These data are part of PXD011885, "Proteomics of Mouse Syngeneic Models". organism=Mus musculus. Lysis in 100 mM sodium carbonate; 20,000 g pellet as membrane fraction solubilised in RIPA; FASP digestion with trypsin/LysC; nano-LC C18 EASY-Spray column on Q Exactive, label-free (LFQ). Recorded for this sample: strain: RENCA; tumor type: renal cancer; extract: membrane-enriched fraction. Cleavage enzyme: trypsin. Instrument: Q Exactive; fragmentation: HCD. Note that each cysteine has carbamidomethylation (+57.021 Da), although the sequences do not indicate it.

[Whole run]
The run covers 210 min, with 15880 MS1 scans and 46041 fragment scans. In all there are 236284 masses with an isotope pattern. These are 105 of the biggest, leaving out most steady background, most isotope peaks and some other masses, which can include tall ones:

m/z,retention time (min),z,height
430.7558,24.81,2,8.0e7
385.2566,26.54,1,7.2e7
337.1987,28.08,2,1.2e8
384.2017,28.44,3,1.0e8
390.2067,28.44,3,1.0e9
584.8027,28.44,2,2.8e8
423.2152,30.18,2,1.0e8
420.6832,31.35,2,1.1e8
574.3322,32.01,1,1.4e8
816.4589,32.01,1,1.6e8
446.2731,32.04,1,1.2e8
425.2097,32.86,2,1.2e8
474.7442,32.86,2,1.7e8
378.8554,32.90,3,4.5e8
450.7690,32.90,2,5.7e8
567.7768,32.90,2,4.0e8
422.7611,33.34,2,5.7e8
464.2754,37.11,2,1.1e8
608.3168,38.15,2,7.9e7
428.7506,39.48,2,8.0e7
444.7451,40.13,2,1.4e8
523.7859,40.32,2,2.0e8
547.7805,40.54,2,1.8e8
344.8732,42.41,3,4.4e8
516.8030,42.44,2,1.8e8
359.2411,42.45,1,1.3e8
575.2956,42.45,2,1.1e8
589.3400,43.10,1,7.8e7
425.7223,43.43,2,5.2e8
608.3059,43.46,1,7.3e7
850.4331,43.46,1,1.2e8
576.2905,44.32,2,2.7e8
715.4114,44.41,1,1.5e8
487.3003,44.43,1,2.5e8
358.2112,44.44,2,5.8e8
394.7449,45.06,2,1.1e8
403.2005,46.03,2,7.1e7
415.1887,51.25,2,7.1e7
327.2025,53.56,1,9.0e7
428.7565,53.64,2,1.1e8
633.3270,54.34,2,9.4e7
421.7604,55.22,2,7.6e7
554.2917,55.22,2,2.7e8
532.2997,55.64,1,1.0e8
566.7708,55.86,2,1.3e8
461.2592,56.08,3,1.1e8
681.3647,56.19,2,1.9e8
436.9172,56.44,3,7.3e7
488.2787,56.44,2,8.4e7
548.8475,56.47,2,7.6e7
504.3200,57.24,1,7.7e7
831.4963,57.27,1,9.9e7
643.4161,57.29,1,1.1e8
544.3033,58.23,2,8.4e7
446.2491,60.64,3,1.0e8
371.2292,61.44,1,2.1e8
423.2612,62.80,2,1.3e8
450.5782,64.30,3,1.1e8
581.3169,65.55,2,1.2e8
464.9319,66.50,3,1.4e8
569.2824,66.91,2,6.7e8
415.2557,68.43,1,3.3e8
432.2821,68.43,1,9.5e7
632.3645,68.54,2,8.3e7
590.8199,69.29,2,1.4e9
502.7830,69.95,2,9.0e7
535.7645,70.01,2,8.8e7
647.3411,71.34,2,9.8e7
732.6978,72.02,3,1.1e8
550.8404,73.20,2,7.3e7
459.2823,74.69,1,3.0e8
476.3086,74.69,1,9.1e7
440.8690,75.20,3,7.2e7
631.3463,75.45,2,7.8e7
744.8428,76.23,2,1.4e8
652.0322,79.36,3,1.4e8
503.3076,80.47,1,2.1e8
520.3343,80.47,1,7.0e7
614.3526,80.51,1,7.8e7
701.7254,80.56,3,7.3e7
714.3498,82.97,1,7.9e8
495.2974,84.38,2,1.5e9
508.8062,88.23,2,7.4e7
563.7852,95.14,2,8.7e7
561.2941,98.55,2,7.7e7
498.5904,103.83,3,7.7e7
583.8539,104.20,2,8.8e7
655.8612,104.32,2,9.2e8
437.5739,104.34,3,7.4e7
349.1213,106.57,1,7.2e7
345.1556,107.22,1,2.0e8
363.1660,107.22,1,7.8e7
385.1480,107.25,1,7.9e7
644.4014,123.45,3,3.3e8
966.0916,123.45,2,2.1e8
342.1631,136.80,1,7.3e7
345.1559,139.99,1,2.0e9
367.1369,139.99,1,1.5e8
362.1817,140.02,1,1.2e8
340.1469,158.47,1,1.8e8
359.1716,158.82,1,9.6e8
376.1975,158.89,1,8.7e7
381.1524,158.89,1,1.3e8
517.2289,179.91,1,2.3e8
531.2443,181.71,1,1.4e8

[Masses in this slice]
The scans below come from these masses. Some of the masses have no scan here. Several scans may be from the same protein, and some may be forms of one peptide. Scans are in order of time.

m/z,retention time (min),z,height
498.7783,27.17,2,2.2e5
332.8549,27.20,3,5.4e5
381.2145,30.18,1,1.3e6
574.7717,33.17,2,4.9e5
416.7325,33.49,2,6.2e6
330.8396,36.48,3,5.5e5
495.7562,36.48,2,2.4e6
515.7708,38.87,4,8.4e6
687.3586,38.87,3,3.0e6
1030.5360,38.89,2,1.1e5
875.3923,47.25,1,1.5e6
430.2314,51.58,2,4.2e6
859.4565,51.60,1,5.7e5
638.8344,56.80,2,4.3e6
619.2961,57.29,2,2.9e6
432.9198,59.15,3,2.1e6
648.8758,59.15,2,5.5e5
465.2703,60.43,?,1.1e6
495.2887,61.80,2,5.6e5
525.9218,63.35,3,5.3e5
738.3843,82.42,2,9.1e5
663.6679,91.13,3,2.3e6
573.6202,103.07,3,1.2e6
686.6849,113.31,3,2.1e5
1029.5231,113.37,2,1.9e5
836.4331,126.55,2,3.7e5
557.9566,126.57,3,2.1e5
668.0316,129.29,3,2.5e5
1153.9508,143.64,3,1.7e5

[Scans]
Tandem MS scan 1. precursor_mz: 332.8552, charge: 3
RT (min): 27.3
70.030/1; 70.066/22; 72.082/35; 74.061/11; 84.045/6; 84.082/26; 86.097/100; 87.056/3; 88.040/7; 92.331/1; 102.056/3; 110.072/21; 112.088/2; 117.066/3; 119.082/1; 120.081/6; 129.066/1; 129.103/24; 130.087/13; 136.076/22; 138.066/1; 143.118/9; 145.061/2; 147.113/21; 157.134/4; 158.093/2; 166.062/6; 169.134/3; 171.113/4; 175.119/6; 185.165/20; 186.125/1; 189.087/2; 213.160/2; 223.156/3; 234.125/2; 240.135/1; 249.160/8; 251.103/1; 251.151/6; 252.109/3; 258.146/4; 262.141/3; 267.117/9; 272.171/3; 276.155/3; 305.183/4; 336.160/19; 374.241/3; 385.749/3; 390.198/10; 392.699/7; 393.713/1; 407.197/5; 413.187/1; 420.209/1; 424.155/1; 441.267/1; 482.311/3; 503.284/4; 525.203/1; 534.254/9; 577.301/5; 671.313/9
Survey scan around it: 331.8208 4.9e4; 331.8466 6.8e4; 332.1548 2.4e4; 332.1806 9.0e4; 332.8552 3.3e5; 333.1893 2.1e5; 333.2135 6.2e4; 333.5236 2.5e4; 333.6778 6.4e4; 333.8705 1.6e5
Suggested sequence: LVIHNDGTK
Est. probability: 0.99
Other possibilities: none close
Source protein: Volume-regulated anion channel subunit LRRC8D (Lrrc8d, Q8BGR2)
Fragment assignments:
mz,ion
72.082,imm. V
74.061,y1^2+
84.082,imm. K-17
86.097,imm. L/I
87.056,imm. N
88.040,imm. D
110.072,imm. H
129.103,y1-18
130.087,y1-17
147.113,y1
185.165,a2
213.160,b2
223.156,internal IH-28
251.151,internal IH
252.109,internal HN
305.183,y3
336.160,y6^2+
392.699,y7^2+
420.209,y4
424.155,internal HNDG
534.254,y5
671.313,y6

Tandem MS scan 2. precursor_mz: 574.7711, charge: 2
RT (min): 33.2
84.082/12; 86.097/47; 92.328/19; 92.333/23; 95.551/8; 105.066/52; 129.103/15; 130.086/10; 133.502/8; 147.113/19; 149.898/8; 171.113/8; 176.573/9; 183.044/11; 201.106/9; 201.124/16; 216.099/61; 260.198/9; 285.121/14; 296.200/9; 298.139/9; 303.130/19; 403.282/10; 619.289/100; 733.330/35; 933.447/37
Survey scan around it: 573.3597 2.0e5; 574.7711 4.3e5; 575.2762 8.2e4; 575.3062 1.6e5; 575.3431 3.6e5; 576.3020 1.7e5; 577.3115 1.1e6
Suggested sequence: SQSLNPTCGGK
Est. probability: 0.90
Other possibilities: none close
Source protein: Envelope protein (F630007L15Rik, Q3U4K5)
Fragment assignments:
mz,ion
84.082,imm. K-17
86.097,imm. L/I
129.103,y1-18
130.086,y1-17
147.113,y1
201.124,internal SL
216.099,b2
285.121,b3-18
303.130,b3
619.289,y6
733.330,y7
933.447,y9

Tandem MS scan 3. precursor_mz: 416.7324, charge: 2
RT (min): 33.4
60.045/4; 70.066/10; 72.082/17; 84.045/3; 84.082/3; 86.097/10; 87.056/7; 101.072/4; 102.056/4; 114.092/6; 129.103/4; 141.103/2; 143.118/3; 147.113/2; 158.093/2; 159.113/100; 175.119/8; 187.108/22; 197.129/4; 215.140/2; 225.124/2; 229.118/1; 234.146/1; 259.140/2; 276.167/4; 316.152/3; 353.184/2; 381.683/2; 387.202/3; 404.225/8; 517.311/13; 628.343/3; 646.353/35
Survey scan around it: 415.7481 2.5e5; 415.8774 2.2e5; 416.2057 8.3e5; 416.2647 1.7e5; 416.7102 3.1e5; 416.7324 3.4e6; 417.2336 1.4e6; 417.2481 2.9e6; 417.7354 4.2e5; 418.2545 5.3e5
Suggested sequence: SVELQTR
Est. probability: 0.99
Other possibilities: none close
Source protein: Golgi membrane protein 1 (Golm1, Q91XA2)
Fragment assignments:
mz,ion
60.045,a1
72.082,imm. V
84.045,imm. E-18
86.097,imm. L/I
101.072,imm. Q
102.056,imm. E
158.093,y1-17
159.113,a2
175.119,y1
187.108,b2
229.118,internal VE
259.140,y2-17
276.167,y2
316.152,b3
387.202,y3-17
404.225,y3
517.311,y4
628.343,y5-18
646.353,y5

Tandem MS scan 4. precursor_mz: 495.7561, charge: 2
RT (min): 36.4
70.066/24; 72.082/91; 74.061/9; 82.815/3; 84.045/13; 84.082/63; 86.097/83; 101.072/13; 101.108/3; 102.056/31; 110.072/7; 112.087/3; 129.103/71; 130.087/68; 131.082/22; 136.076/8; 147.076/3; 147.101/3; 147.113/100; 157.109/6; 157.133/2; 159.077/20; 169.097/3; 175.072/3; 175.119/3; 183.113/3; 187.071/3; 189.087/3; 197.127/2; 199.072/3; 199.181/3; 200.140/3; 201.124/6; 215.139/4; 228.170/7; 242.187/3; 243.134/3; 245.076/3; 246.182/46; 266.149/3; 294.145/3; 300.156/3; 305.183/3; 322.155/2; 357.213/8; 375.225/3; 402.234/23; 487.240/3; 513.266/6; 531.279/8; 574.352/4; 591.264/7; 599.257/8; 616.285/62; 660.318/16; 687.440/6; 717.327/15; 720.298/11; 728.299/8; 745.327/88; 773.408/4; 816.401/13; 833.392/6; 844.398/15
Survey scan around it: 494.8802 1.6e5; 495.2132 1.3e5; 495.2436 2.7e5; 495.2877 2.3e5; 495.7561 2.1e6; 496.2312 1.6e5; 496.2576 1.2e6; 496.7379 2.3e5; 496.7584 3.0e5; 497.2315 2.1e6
Suggested sequence: RWGTDEVK
Est. probability: 0.90
Other possibilities: none close
Source protein: Annexin A4 (Anxa4, P97429)
Fragment assignments:
mz,ion
72.082,imm. V
74.061,imm. T
84.045,imm. E-18
84.082,imm. K-17
101.108,imm. K
102.056,imm. E
112.087,imm. R-17
129.103,y1-18
130.087,y1-17
131.082,internal GT-28
147.113,y1
159.077,internal GT
228.170,y2-18
245.076,internal DE
246.182,y2
357.213,y3-18
375.225,y3
487.240,parent-17^2+
599.257,b5-17
616.285,b5
728.299,b6-17
745.327,b6
816.401,a7
844.398,b7

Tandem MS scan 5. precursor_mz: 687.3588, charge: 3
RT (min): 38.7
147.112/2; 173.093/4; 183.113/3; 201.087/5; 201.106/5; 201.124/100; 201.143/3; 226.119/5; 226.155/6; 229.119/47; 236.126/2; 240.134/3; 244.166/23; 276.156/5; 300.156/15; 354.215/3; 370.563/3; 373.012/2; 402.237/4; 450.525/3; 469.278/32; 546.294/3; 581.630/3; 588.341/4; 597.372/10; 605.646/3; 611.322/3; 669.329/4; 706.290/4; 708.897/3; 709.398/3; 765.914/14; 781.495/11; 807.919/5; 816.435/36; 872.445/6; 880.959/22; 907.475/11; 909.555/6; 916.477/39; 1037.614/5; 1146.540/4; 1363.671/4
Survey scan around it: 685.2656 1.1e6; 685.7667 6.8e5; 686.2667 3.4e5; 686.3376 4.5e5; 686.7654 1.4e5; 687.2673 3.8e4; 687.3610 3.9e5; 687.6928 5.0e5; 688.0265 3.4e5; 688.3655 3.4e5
Suggested sequence: DLAETNNQHQQALKPQPK
Est. probability: 0.99
Other possibilities: none close
Source protein: Golgi membrane protein 1 (Golm1, Q91XA2)
Fragment assignments:
mz,ion
147.112,y1
173.093,internal AE-28
201.087,internal AE
201.124,a2
226.119,internal PQ
226.155,y2-18
229.119,b2
244.166,y2
300.156,b3
354.215,y3-18
469.278,y4
597.372,y5
611.322,y16^3+
708.897,y12^2+
709.398,y12^2+ isotope
765.914,y13^2+
781.495,y7
807.919,y14-17^2+
816.435,y14^2+
872.445,y15-17^2+
880.959,y15^2+
907.475,y16-18^2+
909.555,y8
916.477,y16^2+
1037.614,y9

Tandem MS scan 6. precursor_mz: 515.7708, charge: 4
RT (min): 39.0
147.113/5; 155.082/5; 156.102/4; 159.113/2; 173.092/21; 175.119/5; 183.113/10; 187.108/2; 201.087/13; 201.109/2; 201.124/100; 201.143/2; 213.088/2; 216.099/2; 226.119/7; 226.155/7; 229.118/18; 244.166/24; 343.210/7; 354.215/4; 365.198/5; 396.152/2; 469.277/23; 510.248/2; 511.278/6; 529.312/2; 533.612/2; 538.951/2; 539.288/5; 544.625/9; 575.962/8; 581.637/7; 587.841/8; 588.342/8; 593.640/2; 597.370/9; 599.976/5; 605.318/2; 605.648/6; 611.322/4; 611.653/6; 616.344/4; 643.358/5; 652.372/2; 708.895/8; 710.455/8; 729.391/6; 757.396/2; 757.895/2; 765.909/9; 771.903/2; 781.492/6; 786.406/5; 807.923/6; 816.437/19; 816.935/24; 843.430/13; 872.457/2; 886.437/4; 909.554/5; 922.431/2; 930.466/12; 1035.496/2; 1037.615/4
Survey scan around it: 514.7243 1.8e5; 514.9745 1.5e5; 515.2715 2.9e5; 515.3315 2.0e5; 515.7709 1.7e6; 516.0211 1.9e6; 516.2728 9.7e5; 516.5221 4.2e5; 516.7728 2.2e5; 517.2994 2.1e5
The same neutral mass as scan 5, at another charge and at about the same time. Recurring here: scan 5's y5, y7, y8, y9, y12^2+, y13^2+, y14^2+ and y16^3+.
Suggested sequence: DLAETNNQHQQALKPQPK
Est. probability: 0.99
Other possibilities: none close
Source protein: Golgi membrane protein 1 (Golm1, Q91XA2)
Fragment assignments:
mz,ion
147.113,y1
173.092,internal AE-28
201.087,internal AE
201.124,a2
216.099,internal TN
226.119,internal PQ
226.155,y2-18
229.118,b2
244.166,y2
354.215,y3-18
469.277,y4
544.625,y14^3+
587.841,y10^2+
588.342,y10^2+ isotope
597.370,y5
611.322,y16^3+
611.653,y16^3+ isotope
643.358,y11-17^2+
708.895,y12^2+
710.455,y6
757.396,y13-17^2+
757.895,y13-17^2+ isotope
765.909,y13^2+
781.492,y7
807.923,y14-17^2+
816.437,y14^2+
816.935,y14^2+ isotope
872.457,y15-17^2+
909.554,y8
1037.615,y9
Probable co-eluting peptide: VSGGPSLEQR [z=2] - y1 175.119, b2 187.108, y6 729.391, y7 786.406, y8 843.430, y9 930.466

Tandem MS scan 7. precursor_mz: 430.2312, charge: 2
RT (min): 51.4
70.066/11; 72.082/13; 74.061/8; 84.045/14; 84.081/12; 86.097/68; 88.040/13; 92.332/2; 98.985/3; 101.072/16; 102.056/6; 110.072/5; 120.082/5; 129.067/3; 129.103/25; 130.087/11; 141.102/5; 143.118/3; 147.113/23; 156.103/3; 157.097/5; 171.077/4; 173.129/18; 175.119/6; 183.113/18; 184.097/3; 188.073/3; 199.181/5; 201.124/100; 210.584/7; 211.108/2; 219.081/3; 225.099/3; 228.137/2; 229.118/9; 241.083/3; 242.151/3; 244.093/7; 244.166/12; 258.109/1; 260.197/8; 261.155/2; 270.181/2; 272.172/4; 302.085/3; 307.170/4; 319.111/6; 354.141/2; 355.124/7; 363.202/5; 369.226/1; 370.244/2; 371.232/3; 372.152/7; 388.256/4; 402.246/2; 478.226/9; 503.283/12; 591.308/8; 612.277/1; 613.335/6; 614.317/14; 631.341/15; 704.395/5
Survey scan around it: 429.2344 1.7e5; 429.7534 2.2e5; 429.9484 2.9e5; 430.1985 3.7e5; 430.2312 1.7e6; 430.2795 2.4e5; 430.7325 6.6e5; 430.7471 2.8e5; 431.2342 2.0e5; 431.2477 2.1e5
Suggested sequence: DLQDQLK
Est. probability: 0.90
Other possibilities: none close
Source protein: Golgi membrane protein 1 (Golm1, Q91XA2) (or a close relative)
Fragment assignments:
mz,ion
84.045,imm. Q-17
84.081,imm. K-17
86.097,imm. L/I
88.040,a1
101.072,imm. Q
129.103,y1-18
130.087,y1-17
147.113,y1
201.124,a2
211.108,b2-18
229.118,b2
242.151,internal LQ
244.093,internal QD
260.197,y2
307.170,y5-18^2+
370.244,y3-18
371.232,y3-17
372.152,internal QDQ
388.256,y3
503.283,y4
613.335,y5-18
614.317,y5-17
631.341,y5

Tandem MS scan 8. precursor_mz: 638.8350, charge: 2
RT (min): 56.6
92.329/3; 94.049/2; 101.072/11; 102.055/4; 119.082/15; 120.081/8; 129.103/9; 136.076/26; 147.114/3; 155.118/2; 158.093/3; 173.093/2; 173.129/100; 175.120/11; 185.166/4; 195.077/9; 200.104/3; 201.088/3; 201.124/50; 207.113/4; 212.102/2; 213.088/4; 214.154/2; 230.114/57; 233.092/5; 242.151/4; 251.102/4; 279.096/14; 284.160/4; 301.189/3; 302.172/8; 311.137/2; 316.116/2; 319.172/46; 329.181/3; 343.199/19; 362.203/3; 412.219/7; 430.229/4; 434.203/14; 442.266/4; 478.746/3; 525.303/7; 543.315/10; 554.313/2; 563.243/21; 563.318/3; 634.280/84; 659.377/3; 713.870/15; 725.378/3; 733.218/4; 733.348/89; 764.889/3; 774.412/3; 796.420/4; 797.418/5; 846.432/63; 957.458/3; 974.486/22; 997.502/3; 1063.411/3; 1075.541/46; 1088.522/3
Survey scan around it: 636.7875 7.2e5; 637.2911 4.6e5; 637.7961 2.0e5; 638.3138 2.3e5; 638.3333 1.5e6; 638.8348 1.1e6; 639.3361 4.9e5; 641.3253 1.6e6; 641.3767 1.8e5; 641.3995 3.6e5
Suggested sequence: unknown

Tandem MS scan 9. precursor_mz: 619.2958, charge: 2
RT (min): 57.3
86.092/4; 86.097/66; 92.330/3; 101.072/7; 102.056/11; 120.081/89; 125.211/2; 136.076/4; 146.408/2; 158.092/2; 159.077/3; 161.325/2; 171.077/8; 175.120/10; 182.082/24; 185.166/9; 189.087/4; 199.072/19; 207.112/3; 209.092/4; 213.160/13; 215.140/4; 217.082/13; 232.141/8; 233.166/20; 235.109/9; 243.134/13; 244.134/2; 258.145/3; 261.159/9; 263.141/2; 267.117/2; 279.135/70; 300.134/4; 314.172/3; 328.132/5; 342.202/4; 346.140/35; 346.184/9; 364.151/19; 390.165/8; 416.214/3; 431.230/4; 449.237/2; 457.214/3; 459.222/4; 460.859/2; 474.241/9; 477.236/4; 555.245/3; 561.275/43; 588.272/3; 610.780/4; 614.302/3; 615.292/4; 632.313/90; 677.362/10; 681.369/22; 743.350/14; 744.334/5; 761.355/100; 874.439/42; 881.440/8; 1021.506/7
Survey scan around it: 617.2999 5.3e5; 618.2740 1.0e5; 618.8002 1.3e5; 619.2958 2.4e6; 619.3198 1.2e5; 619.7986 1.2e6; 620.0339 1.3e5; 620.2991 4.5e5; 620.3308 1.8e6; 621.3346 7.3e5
Suggested sequence: ESFLEASQNGR
Est. probability: 0.99
Other possibilities: none close
Source protein: Squalene monooxygenase (Sqle, P52019)
Fragment assignments:
mz,ion
86.097,imm. L/I
101.072,imm. Q
102.056,a1
120.081,imm. F
158.092,y1-17
159.077,internal AS
175.120,y1
189.087,a2
199.072,b2-18
207.112,internal SF-28
215.140,internal LE-28
217.082,b2
232.141,y2
233.166,internal FL-28
235.109,internal SF
243.134,internal LE
261.159,internal FL
314.172,internal LEA
346.140,b3-18
346.184,y3
364.151,b3
449.237,a4
457.214,y4-17
459.222,b4-18
474.241,y4
477.236,b4
561.275,y5
588.272,b5-18
610.780,parent-17^2+
614.302,y6-18
615.292,y6-17
632.313,y6
743.350,y7-18
744.334,y7-17
761.355,y7
874.439,y8
1021.506,y9

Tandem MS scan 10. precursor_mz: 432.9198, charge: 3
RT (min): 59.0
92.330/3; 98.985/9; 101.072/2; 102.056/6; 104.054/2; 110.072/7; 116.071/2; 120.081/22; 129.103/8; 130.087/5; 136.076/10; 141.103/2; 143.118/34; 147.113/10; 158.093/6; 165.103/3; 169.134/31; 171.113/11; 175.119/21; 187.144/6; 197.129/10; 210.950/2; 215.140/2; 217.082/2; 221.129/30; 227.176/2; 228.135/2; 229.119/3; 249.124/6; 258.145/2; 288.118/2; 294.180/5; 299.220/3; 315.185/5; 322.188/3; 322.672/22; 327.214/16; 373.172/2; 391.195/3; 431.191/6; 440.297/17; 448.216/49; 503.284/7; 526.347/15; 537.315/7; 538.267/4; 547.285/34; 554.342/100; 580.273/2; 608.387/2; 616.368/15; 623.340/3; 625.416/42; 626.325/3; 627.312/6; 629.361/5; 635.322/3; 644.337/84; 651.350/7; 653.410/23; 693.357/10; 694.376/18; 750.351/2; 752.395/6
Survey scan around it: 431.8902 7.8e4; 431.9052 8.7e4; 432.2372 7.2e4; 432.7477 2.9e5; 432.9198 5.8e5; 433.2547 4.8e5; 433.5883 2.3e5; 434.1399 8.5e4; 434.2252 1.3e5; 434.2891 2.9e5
Suggested sequence: RGIINVPVGSER
Est. probability: 0.99
Other possibilities: none close
Source protein: Golgi membrane protein 1 (Golm1, Q91XA2)
Fragment assignments:
mz,ion
102.056,imm. E
143.118,internal GI-28
158.093,y1-17
169.134,internal VP-28
171.113,internal GI
175.119,y1
197.129,internal VP
217.082,internal SE
227.176,internal II
228.135,internal IN
299.220,a3
322.672,y6^2+
327.214,b3
373.172,internal VGSE
391.195,y3
431.191,y4-17
440.297,b4
448.216,y4
526.347,a5
537.315,b5-17
547.285,y5
554.342,b5
625.416,a6
626.325,y6-18
627.312,y6-17
644.337,y6
653.410,b6

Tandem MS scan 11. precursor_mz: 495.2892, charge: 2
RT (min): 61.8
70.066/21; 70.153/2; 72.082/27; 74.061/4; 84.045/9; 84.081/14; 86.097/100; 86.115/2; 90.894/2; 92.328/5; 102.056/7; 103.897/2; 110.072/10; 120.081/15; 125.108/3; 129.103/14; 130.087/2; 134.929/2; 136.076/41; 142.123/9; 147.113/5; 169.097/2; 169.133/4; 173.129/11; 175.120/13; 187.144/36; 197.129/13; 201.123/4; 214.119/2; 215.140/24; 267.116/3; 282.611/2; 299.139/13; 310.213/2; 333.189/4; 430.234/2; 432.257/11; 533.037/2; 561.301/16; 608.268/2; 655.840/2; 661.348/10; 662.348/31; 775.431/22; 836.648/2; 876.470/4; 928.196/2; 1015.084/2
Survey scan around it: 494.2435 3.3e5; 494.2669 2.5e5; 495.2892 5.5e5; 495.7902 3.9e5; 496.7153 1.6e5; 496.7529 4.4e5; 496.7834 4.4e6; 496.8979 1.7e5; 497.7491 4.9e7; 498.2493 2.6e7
Suggested sequence: LTLTEVSAR
Est. probability: 0.99
Other possibilities: none close
Source protein: Envelope protein (F630007L15Rik, Q3U4K5)
Fragment assignments:
mz,ion
72.082,imm. V
74.061,imm. T
84.045,imm. E-18
86.097,imm. L/I
102.056,imm. E
175.120,y1
187.144,a2
197.129,b2-18
215.140,b2
310.213,b3-18
333.189,y3
430.234,y8-17^2+
432.257,y4
561.301,y5
662.348,y6
775.431,y7

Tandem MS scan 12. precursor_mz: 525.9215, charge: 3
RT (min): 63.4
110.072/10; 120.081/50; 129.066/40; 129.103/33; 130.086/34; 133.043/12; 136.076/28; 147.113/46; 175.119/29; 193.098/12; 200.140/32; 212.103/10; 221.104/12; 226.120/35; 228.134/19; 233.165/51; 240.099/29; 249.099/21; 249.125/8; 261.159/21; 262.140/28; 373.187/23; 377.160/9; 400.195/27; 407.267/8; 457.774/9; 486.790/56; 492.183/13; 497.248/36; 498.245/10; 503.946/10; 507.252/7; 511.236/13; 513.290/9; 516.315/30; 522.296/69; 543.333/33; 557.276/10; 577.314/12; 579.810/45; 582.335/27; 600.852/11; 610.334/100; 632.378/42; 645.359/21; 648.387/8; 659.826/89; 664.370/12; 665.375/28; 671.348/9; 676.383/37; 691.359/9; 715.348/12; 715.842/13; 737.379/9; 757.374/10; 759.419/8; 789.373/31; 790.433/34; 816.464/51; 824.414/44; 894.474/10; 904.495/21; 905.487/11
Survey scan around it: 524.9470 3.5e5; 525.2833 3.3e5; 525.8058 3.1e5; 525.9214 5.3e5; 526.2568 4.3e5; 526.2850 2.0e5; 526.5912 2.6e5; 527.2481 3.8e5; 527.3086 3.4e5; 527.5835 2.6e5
Suggested sequence: EQCDERIEEVIR
Est. probability: 0.99
Other possibilities: none close
Source protein: Golgi membrane protein 1 (Golm1, Q91XA2)
Fragment assignments:
mz,ion
133.043,imm. C(cam)
175.119,y1
240.099,b2-18
457.774,y7^2+
513.290,y8-18^2+
516.315,y4
522.296,y8^2+
579.810,y9^2+
645.359,y5
659.826,y10^2+
715.348,y11-17^2+
Probable co-eluting peptide: NREPLM[Oxidation]PSPQFIK [z=3] - y1 147.113, b3 400.195, y3 407.267, b4 497.248, b5 610.334, y5 632.378, y7 816.464

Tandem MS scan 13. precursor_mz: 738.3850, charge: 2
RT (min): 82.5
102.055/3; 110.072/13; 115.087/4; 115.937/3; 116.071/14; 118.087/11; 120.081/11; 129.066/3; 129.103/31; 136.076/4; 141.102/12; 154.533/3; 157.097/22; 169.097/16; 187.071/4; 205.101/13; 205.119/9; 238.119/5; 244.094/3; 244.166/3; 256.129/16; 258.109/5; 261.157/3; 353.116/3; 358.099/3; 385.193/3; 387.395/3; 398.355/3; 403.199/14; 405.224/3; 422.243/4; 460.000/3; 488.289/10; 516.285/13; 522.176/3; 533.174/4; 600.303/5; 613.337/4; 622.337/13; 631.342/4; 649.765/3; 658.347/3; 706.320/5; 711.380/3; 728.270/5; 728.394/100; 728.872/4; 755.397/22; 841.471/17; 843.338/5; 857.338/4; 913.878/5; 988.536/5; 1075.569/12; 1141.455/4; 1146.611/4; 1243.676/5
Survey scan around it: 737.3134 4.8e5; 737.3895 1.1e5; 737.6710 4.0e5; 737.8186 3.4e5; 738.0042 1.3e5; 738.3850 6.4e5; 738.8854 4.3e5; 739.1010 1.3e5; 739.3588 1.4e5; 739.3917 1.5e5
Suggested sequence: TMPASFLPPSSVNK
Est. probability: 0.99
Other possibilities: none close
Source protein: Squalene monooxygenase (Sqle, P52019)
Fragment assignments:
mz,ion
120.081,imm. F
129.103,y1-18
141.102,internal PA-28
169.097,internal PA
205.101,a2
238.119,internal PAS-18
256.129,internal PAS
261.157,y2
403.199,internal PASF
516.285,y5-18
613.337,y6-18
622.337,y12^2+
631.342,y6
711.380,y7-17
728.394,y7
841.471,y8
988.536,y9
1075.569,y10
1146.611,y11
1243.676,y12

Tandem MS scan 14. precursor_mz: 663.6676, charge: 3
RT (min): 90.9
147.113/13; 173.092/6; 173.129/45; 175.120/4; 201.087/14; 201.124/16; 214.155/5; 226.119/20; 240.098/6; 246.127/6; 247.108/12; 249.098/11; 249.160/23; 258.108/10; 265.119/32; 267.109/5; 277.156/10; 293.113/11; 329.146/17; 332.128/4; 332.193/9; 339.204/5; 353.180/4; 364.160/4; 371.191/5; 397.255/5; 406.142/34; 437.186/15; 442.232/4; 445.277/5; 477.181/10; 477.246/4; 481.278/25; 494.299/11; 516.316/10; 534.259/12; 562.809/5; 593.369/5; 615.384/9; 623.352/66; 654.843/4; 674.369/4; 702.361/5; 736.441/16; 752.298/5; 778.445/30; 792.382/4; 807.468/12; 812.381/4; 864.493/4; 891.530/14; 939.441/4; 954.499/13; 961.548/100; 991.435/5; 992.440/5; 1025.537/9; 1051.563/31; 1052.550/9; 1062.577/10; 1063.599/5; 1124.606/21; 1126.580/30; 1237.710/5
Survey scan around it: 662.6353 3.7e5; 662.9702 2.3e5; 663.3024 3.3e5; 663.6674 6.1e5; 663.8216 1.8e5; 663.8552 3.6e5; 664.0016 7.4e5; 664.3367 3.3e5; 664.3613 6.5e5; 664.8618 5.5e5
Suggested sequence: EYMAEQIYPQLPEHLK
Est. probability: 0.99
Other possibilities: none close
Source protein: Squalene monooxygenase (Sqle, P52019)
Fragment assignments:
mz,ion
147.113,y1
173.092,internal AE-28
201.087,internal AE
226.119,internal PQ
240.098,internal EQ-18
249.098,internal EH-18
249.160,internal IY-28
258.108,internal EQ
265.119,a2
267.109,internal EH
277.156,internal IY
293.113,b2
329.146,internal AEQ
332.128,internal MAE
339.204,internal PQL
353.180,internal EQI-18
364.160,internal PEH
371.191,internal EQI
397.255,y3
406.142,b3-18
442.232,internal AEQI
477.181,b4-18
477.246,internal LPEH
481.278,y8^2+
534.259,internal EQIY
562.809,y9^2+
623.352,y5
674.369,y11-18^2+
702.361,internal PQLPEH
736.441,y6
752.298,b6
864.493,y7
961.548,y8
1124.606,y9
1237.710,y10
Probable co-eluting peptide: TVTAM[Oxidation]DVVYALK [z=2] - b2 201.124, y4 494.299, y5 593.369, y7 807.468, y8 954.499, y9 1025.537, y10 1126.580

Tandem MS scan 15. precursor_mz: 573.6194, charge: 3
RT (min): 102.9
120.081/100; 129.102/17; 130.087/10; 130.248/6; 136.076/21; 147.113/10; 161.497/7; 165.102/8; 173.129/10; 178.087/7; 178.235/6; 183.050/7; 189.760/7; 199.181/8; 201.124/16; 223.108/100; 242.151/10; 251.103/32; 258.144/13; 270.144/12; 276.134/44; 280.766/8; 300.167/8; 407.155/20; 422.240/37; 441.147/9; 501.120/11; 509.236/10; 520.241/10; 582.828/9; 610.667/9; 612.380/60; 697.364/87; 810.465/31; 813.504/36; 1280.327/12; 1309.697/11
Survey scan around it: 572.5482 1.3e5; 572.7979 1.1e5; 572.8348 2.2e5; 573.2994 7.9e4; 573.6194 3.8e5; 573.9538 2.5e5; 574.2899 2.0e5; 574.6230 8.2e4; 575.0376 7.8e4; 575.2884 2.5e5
Suggested sequence: SYSSLQQDIFQFQK
Est. probability: 0.90
Other possibilities: none close
Source protein: Golgi membrane protein 1 (Golm1, Q91XA2)
Fragment assignments:
mz,ion
120.081,imm. F
129.102,y1-18
130.087,y1-17
136.076,imm. Y
147.113,y1
173.129,internal SL-28
201.124,internal SL
223.108,a2
242.151,internal LQ
251.103,b2
258.144,y2-17
276.134,internal FQ
407.155,b4-18
422.240,y3
520.241,b5-18
697.364,y5
810.465,y6

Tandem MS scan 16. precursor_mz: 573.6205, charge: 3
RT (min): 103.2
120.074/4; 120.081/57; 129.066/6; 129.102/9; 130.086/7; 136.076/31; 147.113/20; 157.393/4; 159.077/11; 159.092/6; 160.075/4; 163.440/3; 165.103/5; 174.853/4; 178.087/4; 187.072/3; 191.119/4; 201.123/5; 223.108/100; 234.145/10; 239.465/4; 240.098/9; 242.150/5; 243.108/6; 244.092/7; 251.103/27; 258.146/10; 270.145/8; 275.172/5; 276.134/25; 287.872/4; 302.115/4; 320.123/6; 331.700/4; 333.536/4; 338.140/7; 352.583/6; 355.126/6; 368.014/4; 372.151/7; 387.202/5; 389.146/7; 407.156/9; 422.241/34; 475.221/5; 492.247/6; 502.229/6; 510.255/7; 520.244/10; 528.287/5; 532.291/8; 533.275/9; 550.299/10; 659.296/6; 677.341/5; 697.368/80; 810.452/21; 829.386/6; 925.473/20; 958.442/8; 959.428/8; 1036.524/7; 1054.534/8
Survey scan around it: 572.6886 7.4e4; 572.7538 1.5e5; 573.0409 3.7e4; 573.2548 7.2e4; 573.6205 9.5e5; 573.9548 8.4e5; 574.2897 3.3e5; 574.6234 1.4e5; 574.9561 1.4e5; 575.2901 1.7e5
Same precursor as scan 15 and at about the same time. The peaks in common include that scan's b2, y1, y3, y5 and y6.
Suggested sequence: SYSSLQQDIFQFQK
Est. probability: 0.99
Other possibilities: none close
Source protein: Golgi membrane protein 1 (Golm1, Q91XA2)
Fragment assignments:
mz,ion
120.081,imm. F
129.102,y1-18
130.086,y1-17
136.076,imm. Y
147.113,y1
201.123,internal SL
223.108,a2
242.150,internal LQ
244.092,internal QD
251.103,b2
258.146,y2-17
275.172,y2
276.134,internal FQ
320.123,b3-18
372.151,internal QQD
407.156,b4-18
422.241,y3
520.244,b5-18
532.291,y4-18
533.275,y4-17
550.299,y4
697.368,y5
810.452,y6
925.473,y7

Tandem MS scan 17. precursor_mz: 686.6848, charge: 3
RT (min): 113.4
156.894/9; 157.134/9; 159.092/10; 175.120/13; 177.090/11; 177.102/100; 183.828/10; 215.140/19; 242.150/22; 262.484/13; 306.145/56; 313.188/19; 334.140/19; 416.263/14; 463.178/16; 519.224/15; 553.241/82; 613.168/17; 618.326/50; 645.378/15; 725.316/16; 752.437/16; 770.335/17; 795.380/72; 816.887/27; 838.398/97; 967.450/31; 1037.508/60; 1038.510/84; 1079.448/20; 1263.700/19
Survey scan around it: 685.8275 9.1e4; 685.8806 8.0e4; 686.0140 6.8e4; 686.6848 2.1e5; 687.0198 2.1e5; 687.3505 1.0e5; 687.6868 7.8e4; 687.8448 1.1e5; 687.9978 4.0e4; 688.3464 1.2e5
Suggested sequence: LAIGAPPGWDLEGYSDIQR
Est. probability: 0.90
Other possibilities: none close
Source protein: Envelope protein (F630007L15Rik, Q3U4K5)
Fragment assignments:
mz,ion
157.134,a2
159.092,imm. W
175.120,y1
242.150,internal AIG
313.188,internal AIGA
416.263,y3
553.241,internal PPGWD
618.326,y5
816.887,y14^2+
967.450,y8

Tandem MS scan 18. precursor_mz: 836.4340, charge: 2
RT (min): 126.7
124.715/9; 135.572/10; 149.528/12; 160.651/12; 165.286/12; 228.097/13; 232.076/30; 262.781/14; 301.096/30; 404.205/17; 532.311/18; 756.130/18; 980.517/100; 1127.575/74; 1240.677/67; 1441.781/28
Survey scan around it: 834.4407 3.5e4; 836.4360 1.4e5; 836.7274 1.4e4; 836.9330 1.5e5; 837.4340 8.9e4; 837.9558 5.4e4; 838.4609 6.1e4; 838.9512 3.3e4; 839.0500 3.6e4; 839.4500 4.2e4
Suggested sequence: ACSILFPLIYSEMK
Est. probability: 0.90
Other possibilities: none close
Source protein: Squalene monooxygenase (Sqle, P52019)
Fragment assignments:
mz,ion
232.076,b2
301.096,b3-18
980.517,y8
1127.575,y9
1240.677,y10

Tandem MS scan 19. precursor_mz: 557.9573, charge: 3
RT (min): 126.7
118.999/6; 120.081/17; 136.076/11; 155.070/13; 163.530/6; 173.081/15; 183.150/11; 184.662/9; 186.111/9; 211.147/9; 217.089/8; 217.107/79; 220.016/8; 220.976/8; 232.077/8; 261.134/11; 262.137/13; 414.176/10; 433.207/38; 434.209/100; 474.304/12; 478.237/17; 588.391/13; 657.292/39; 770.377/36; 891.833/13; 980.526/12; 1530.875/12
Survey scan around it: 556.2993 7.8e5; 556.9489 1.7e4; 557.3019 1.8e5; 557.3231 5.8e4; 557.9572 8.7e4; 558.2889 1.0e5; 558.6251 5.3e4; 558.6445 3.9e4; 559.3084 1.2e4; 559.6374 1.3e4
Suggested sequence: ACSILFPLIYSEMK
Est. probability: 0.90
Other possibilities: none close
Source protein: Squalene monooxygenase (Sqle, P52019)
Fragment assignments:
mz,ion
120.081,imm. F
136.076,imm. Y
232.077,b2
414.176,b4-18
657.292,y5
770.377,y6
980.526,y8

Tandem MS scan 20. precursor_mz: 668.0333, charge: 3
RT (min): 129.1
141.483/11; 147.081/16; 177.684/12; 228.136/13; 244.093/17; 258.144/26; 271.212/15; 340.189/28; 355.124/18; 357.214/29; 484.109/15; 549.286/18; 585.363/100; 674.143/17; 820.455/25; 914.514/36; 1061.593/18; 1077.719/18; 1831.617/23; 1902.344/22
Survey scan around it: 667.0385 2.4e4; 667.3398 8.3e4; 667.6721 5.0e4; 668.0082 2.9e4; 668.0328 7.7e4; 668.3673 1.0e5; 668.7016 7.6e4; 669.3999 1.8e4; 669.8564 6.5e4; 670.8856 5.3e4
Suggested sequence: SGLVVEDQLFDTLPLEVK
Est. probability: 0.90
Other possibilities: none close
Source protein: Volume-regulated anion channel subunit LRRC8D (Lrrc8d, Q8BGR2)
Fragment assignments:
mz,ion
244.093,internal DQ
258.144,b3
340.189,internal PLE
357.214,b4
585.363,y5
914.514,y8
1061.593,y9

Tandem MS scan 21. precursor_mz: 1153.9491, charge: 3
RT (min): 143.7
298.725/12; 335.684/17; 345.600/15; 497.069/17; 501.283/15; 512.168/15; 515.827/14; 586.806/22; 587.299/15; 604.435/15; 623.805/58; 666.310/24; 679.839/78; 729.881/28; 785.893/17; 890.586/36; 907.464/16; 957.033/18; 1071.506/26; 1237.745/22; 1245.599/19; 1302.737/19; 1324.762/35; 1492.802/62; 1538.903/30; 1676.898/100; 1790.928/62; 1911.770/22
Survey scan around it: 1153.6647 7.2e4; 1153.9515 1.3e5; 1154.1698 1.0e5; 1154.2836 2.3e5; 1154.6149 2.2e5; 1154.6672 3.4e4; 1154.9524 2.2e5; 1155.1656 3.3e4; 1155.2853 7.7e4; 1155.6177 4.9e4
Suggested sequence: DAPQFKPNFAELVLVNPSPVLIYQISSSETR
Est. probability: 0.60
Other possibilities: none close
Source protein: Squalene monooxygenase (Sqle, P52019), if the peptide is right
Fragment assignments:
mz,ion
501.283,internal PQFK
666.310,y6
679.839,b12^2+
907.464,y8
1245.599,b11
1492.802,y13
1676.898,y15
1790.928,y16

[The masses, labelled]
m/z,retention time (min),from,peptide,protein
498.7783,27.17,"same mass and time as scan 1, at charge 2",LVIHNDGTK,Lrrc8d
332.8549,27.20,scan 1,LVIHNDGTK,Lrrc8d
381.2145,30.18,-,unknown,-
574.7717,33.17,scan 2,SQSLNPTCGGK,Envelope protein (Q3U4K5)
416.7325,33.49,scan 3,SVELQTR,Golm1
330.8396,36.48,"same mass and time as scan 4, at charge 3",RWGTDEVK,Anxa4
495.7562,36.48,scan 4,RWGTDEVK,Anxa4
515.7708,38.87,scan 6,DLAETNNQHQQALKPQPK,Golm1
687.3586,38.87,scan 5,DLAETNNQHQQALKPQPK,Golm1
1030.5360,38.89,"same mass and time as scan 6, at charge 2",DLAETNNQHQQALKPQPK,Golm1
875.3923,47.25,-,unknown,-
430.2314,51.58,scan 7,DLQDQLK,Golm1 (or a close relative)
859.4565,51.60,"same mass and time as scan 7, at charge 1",DLQDQLK,Golm1 (or a close relative)
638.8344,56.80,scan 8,unknown,-
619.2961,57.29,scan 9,ESFLEASQNGR,Sqle
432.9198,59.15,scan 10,RGIINVPVGSER,Golm1
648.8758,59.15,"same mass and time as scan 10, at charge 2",RGIINVPVGSER,Golm1
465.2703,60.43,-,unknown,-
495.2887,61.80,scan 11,LTLTEVSAR,Envelope protein (Q3U4K5)
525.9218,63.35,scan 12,EQCDERIEEVIR,Golm1
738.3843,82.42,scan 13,TMPASFLPPSSVNK,Sqle
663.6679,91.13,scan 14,EYMAEQIYPQLPEHLK,Sqle
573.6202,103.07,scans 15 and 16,SYSSLQQDIFQFQK,Golm1
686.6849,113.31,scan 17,LAIGAPPGWDLEGYSDIQR,Envelope protein (Q3U4K5)
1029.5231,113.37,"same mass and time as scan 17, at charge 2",LAIGAPPGWDLEGYSDIQR,Envelope protein (Q3U4K5)
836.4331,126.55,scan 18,ACSILFPLIYSEMK,Sqle
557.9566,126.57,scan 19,ACSILFPLIYSEMK,Sqle
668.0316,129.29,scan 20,SGLVVEDQLFDTLPLEVK,Lrrc8d
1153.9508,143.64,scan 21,DAPQFKPNFAELVLVNPSPVLIYQISSSETR (uncertain),"Sqle, if the peptide is right"

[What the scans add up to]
- Scans 1 and 20: 2 peptides of Volume-regulated anion channel subunit LRRC8D (Lrrc8d, Q8BGR2). These scans cover residues 617-625 and 827-844 of its 859 residues.
- Scans 2, 11 and 17: 3 peptides of Envelope protein (F630007L15Rik, Q3U4K5). These scans cover residues 69-87, 130-140 and 353-361 of its 650 residues.
- Scans 3, 5, 6, 7, 10, 12, 15 and 16: 6 peptides of Golgi membrane protein 1 (Golm1, Q91XA2). These scans cover residues 39-45, 119-125, 130-143, 168-179, 189-206 and 366-377 of its 393 residues. 1 of the peptides could also come from a close relative.
- Scans 9, 13, 14, 18 and 19: 4 peptides of Squalene monooxygenase (Sqle, P52019). These scans cover residues 356-382, 385-398 and 555-568 of its 572 residues. Scan 21 may belong here too.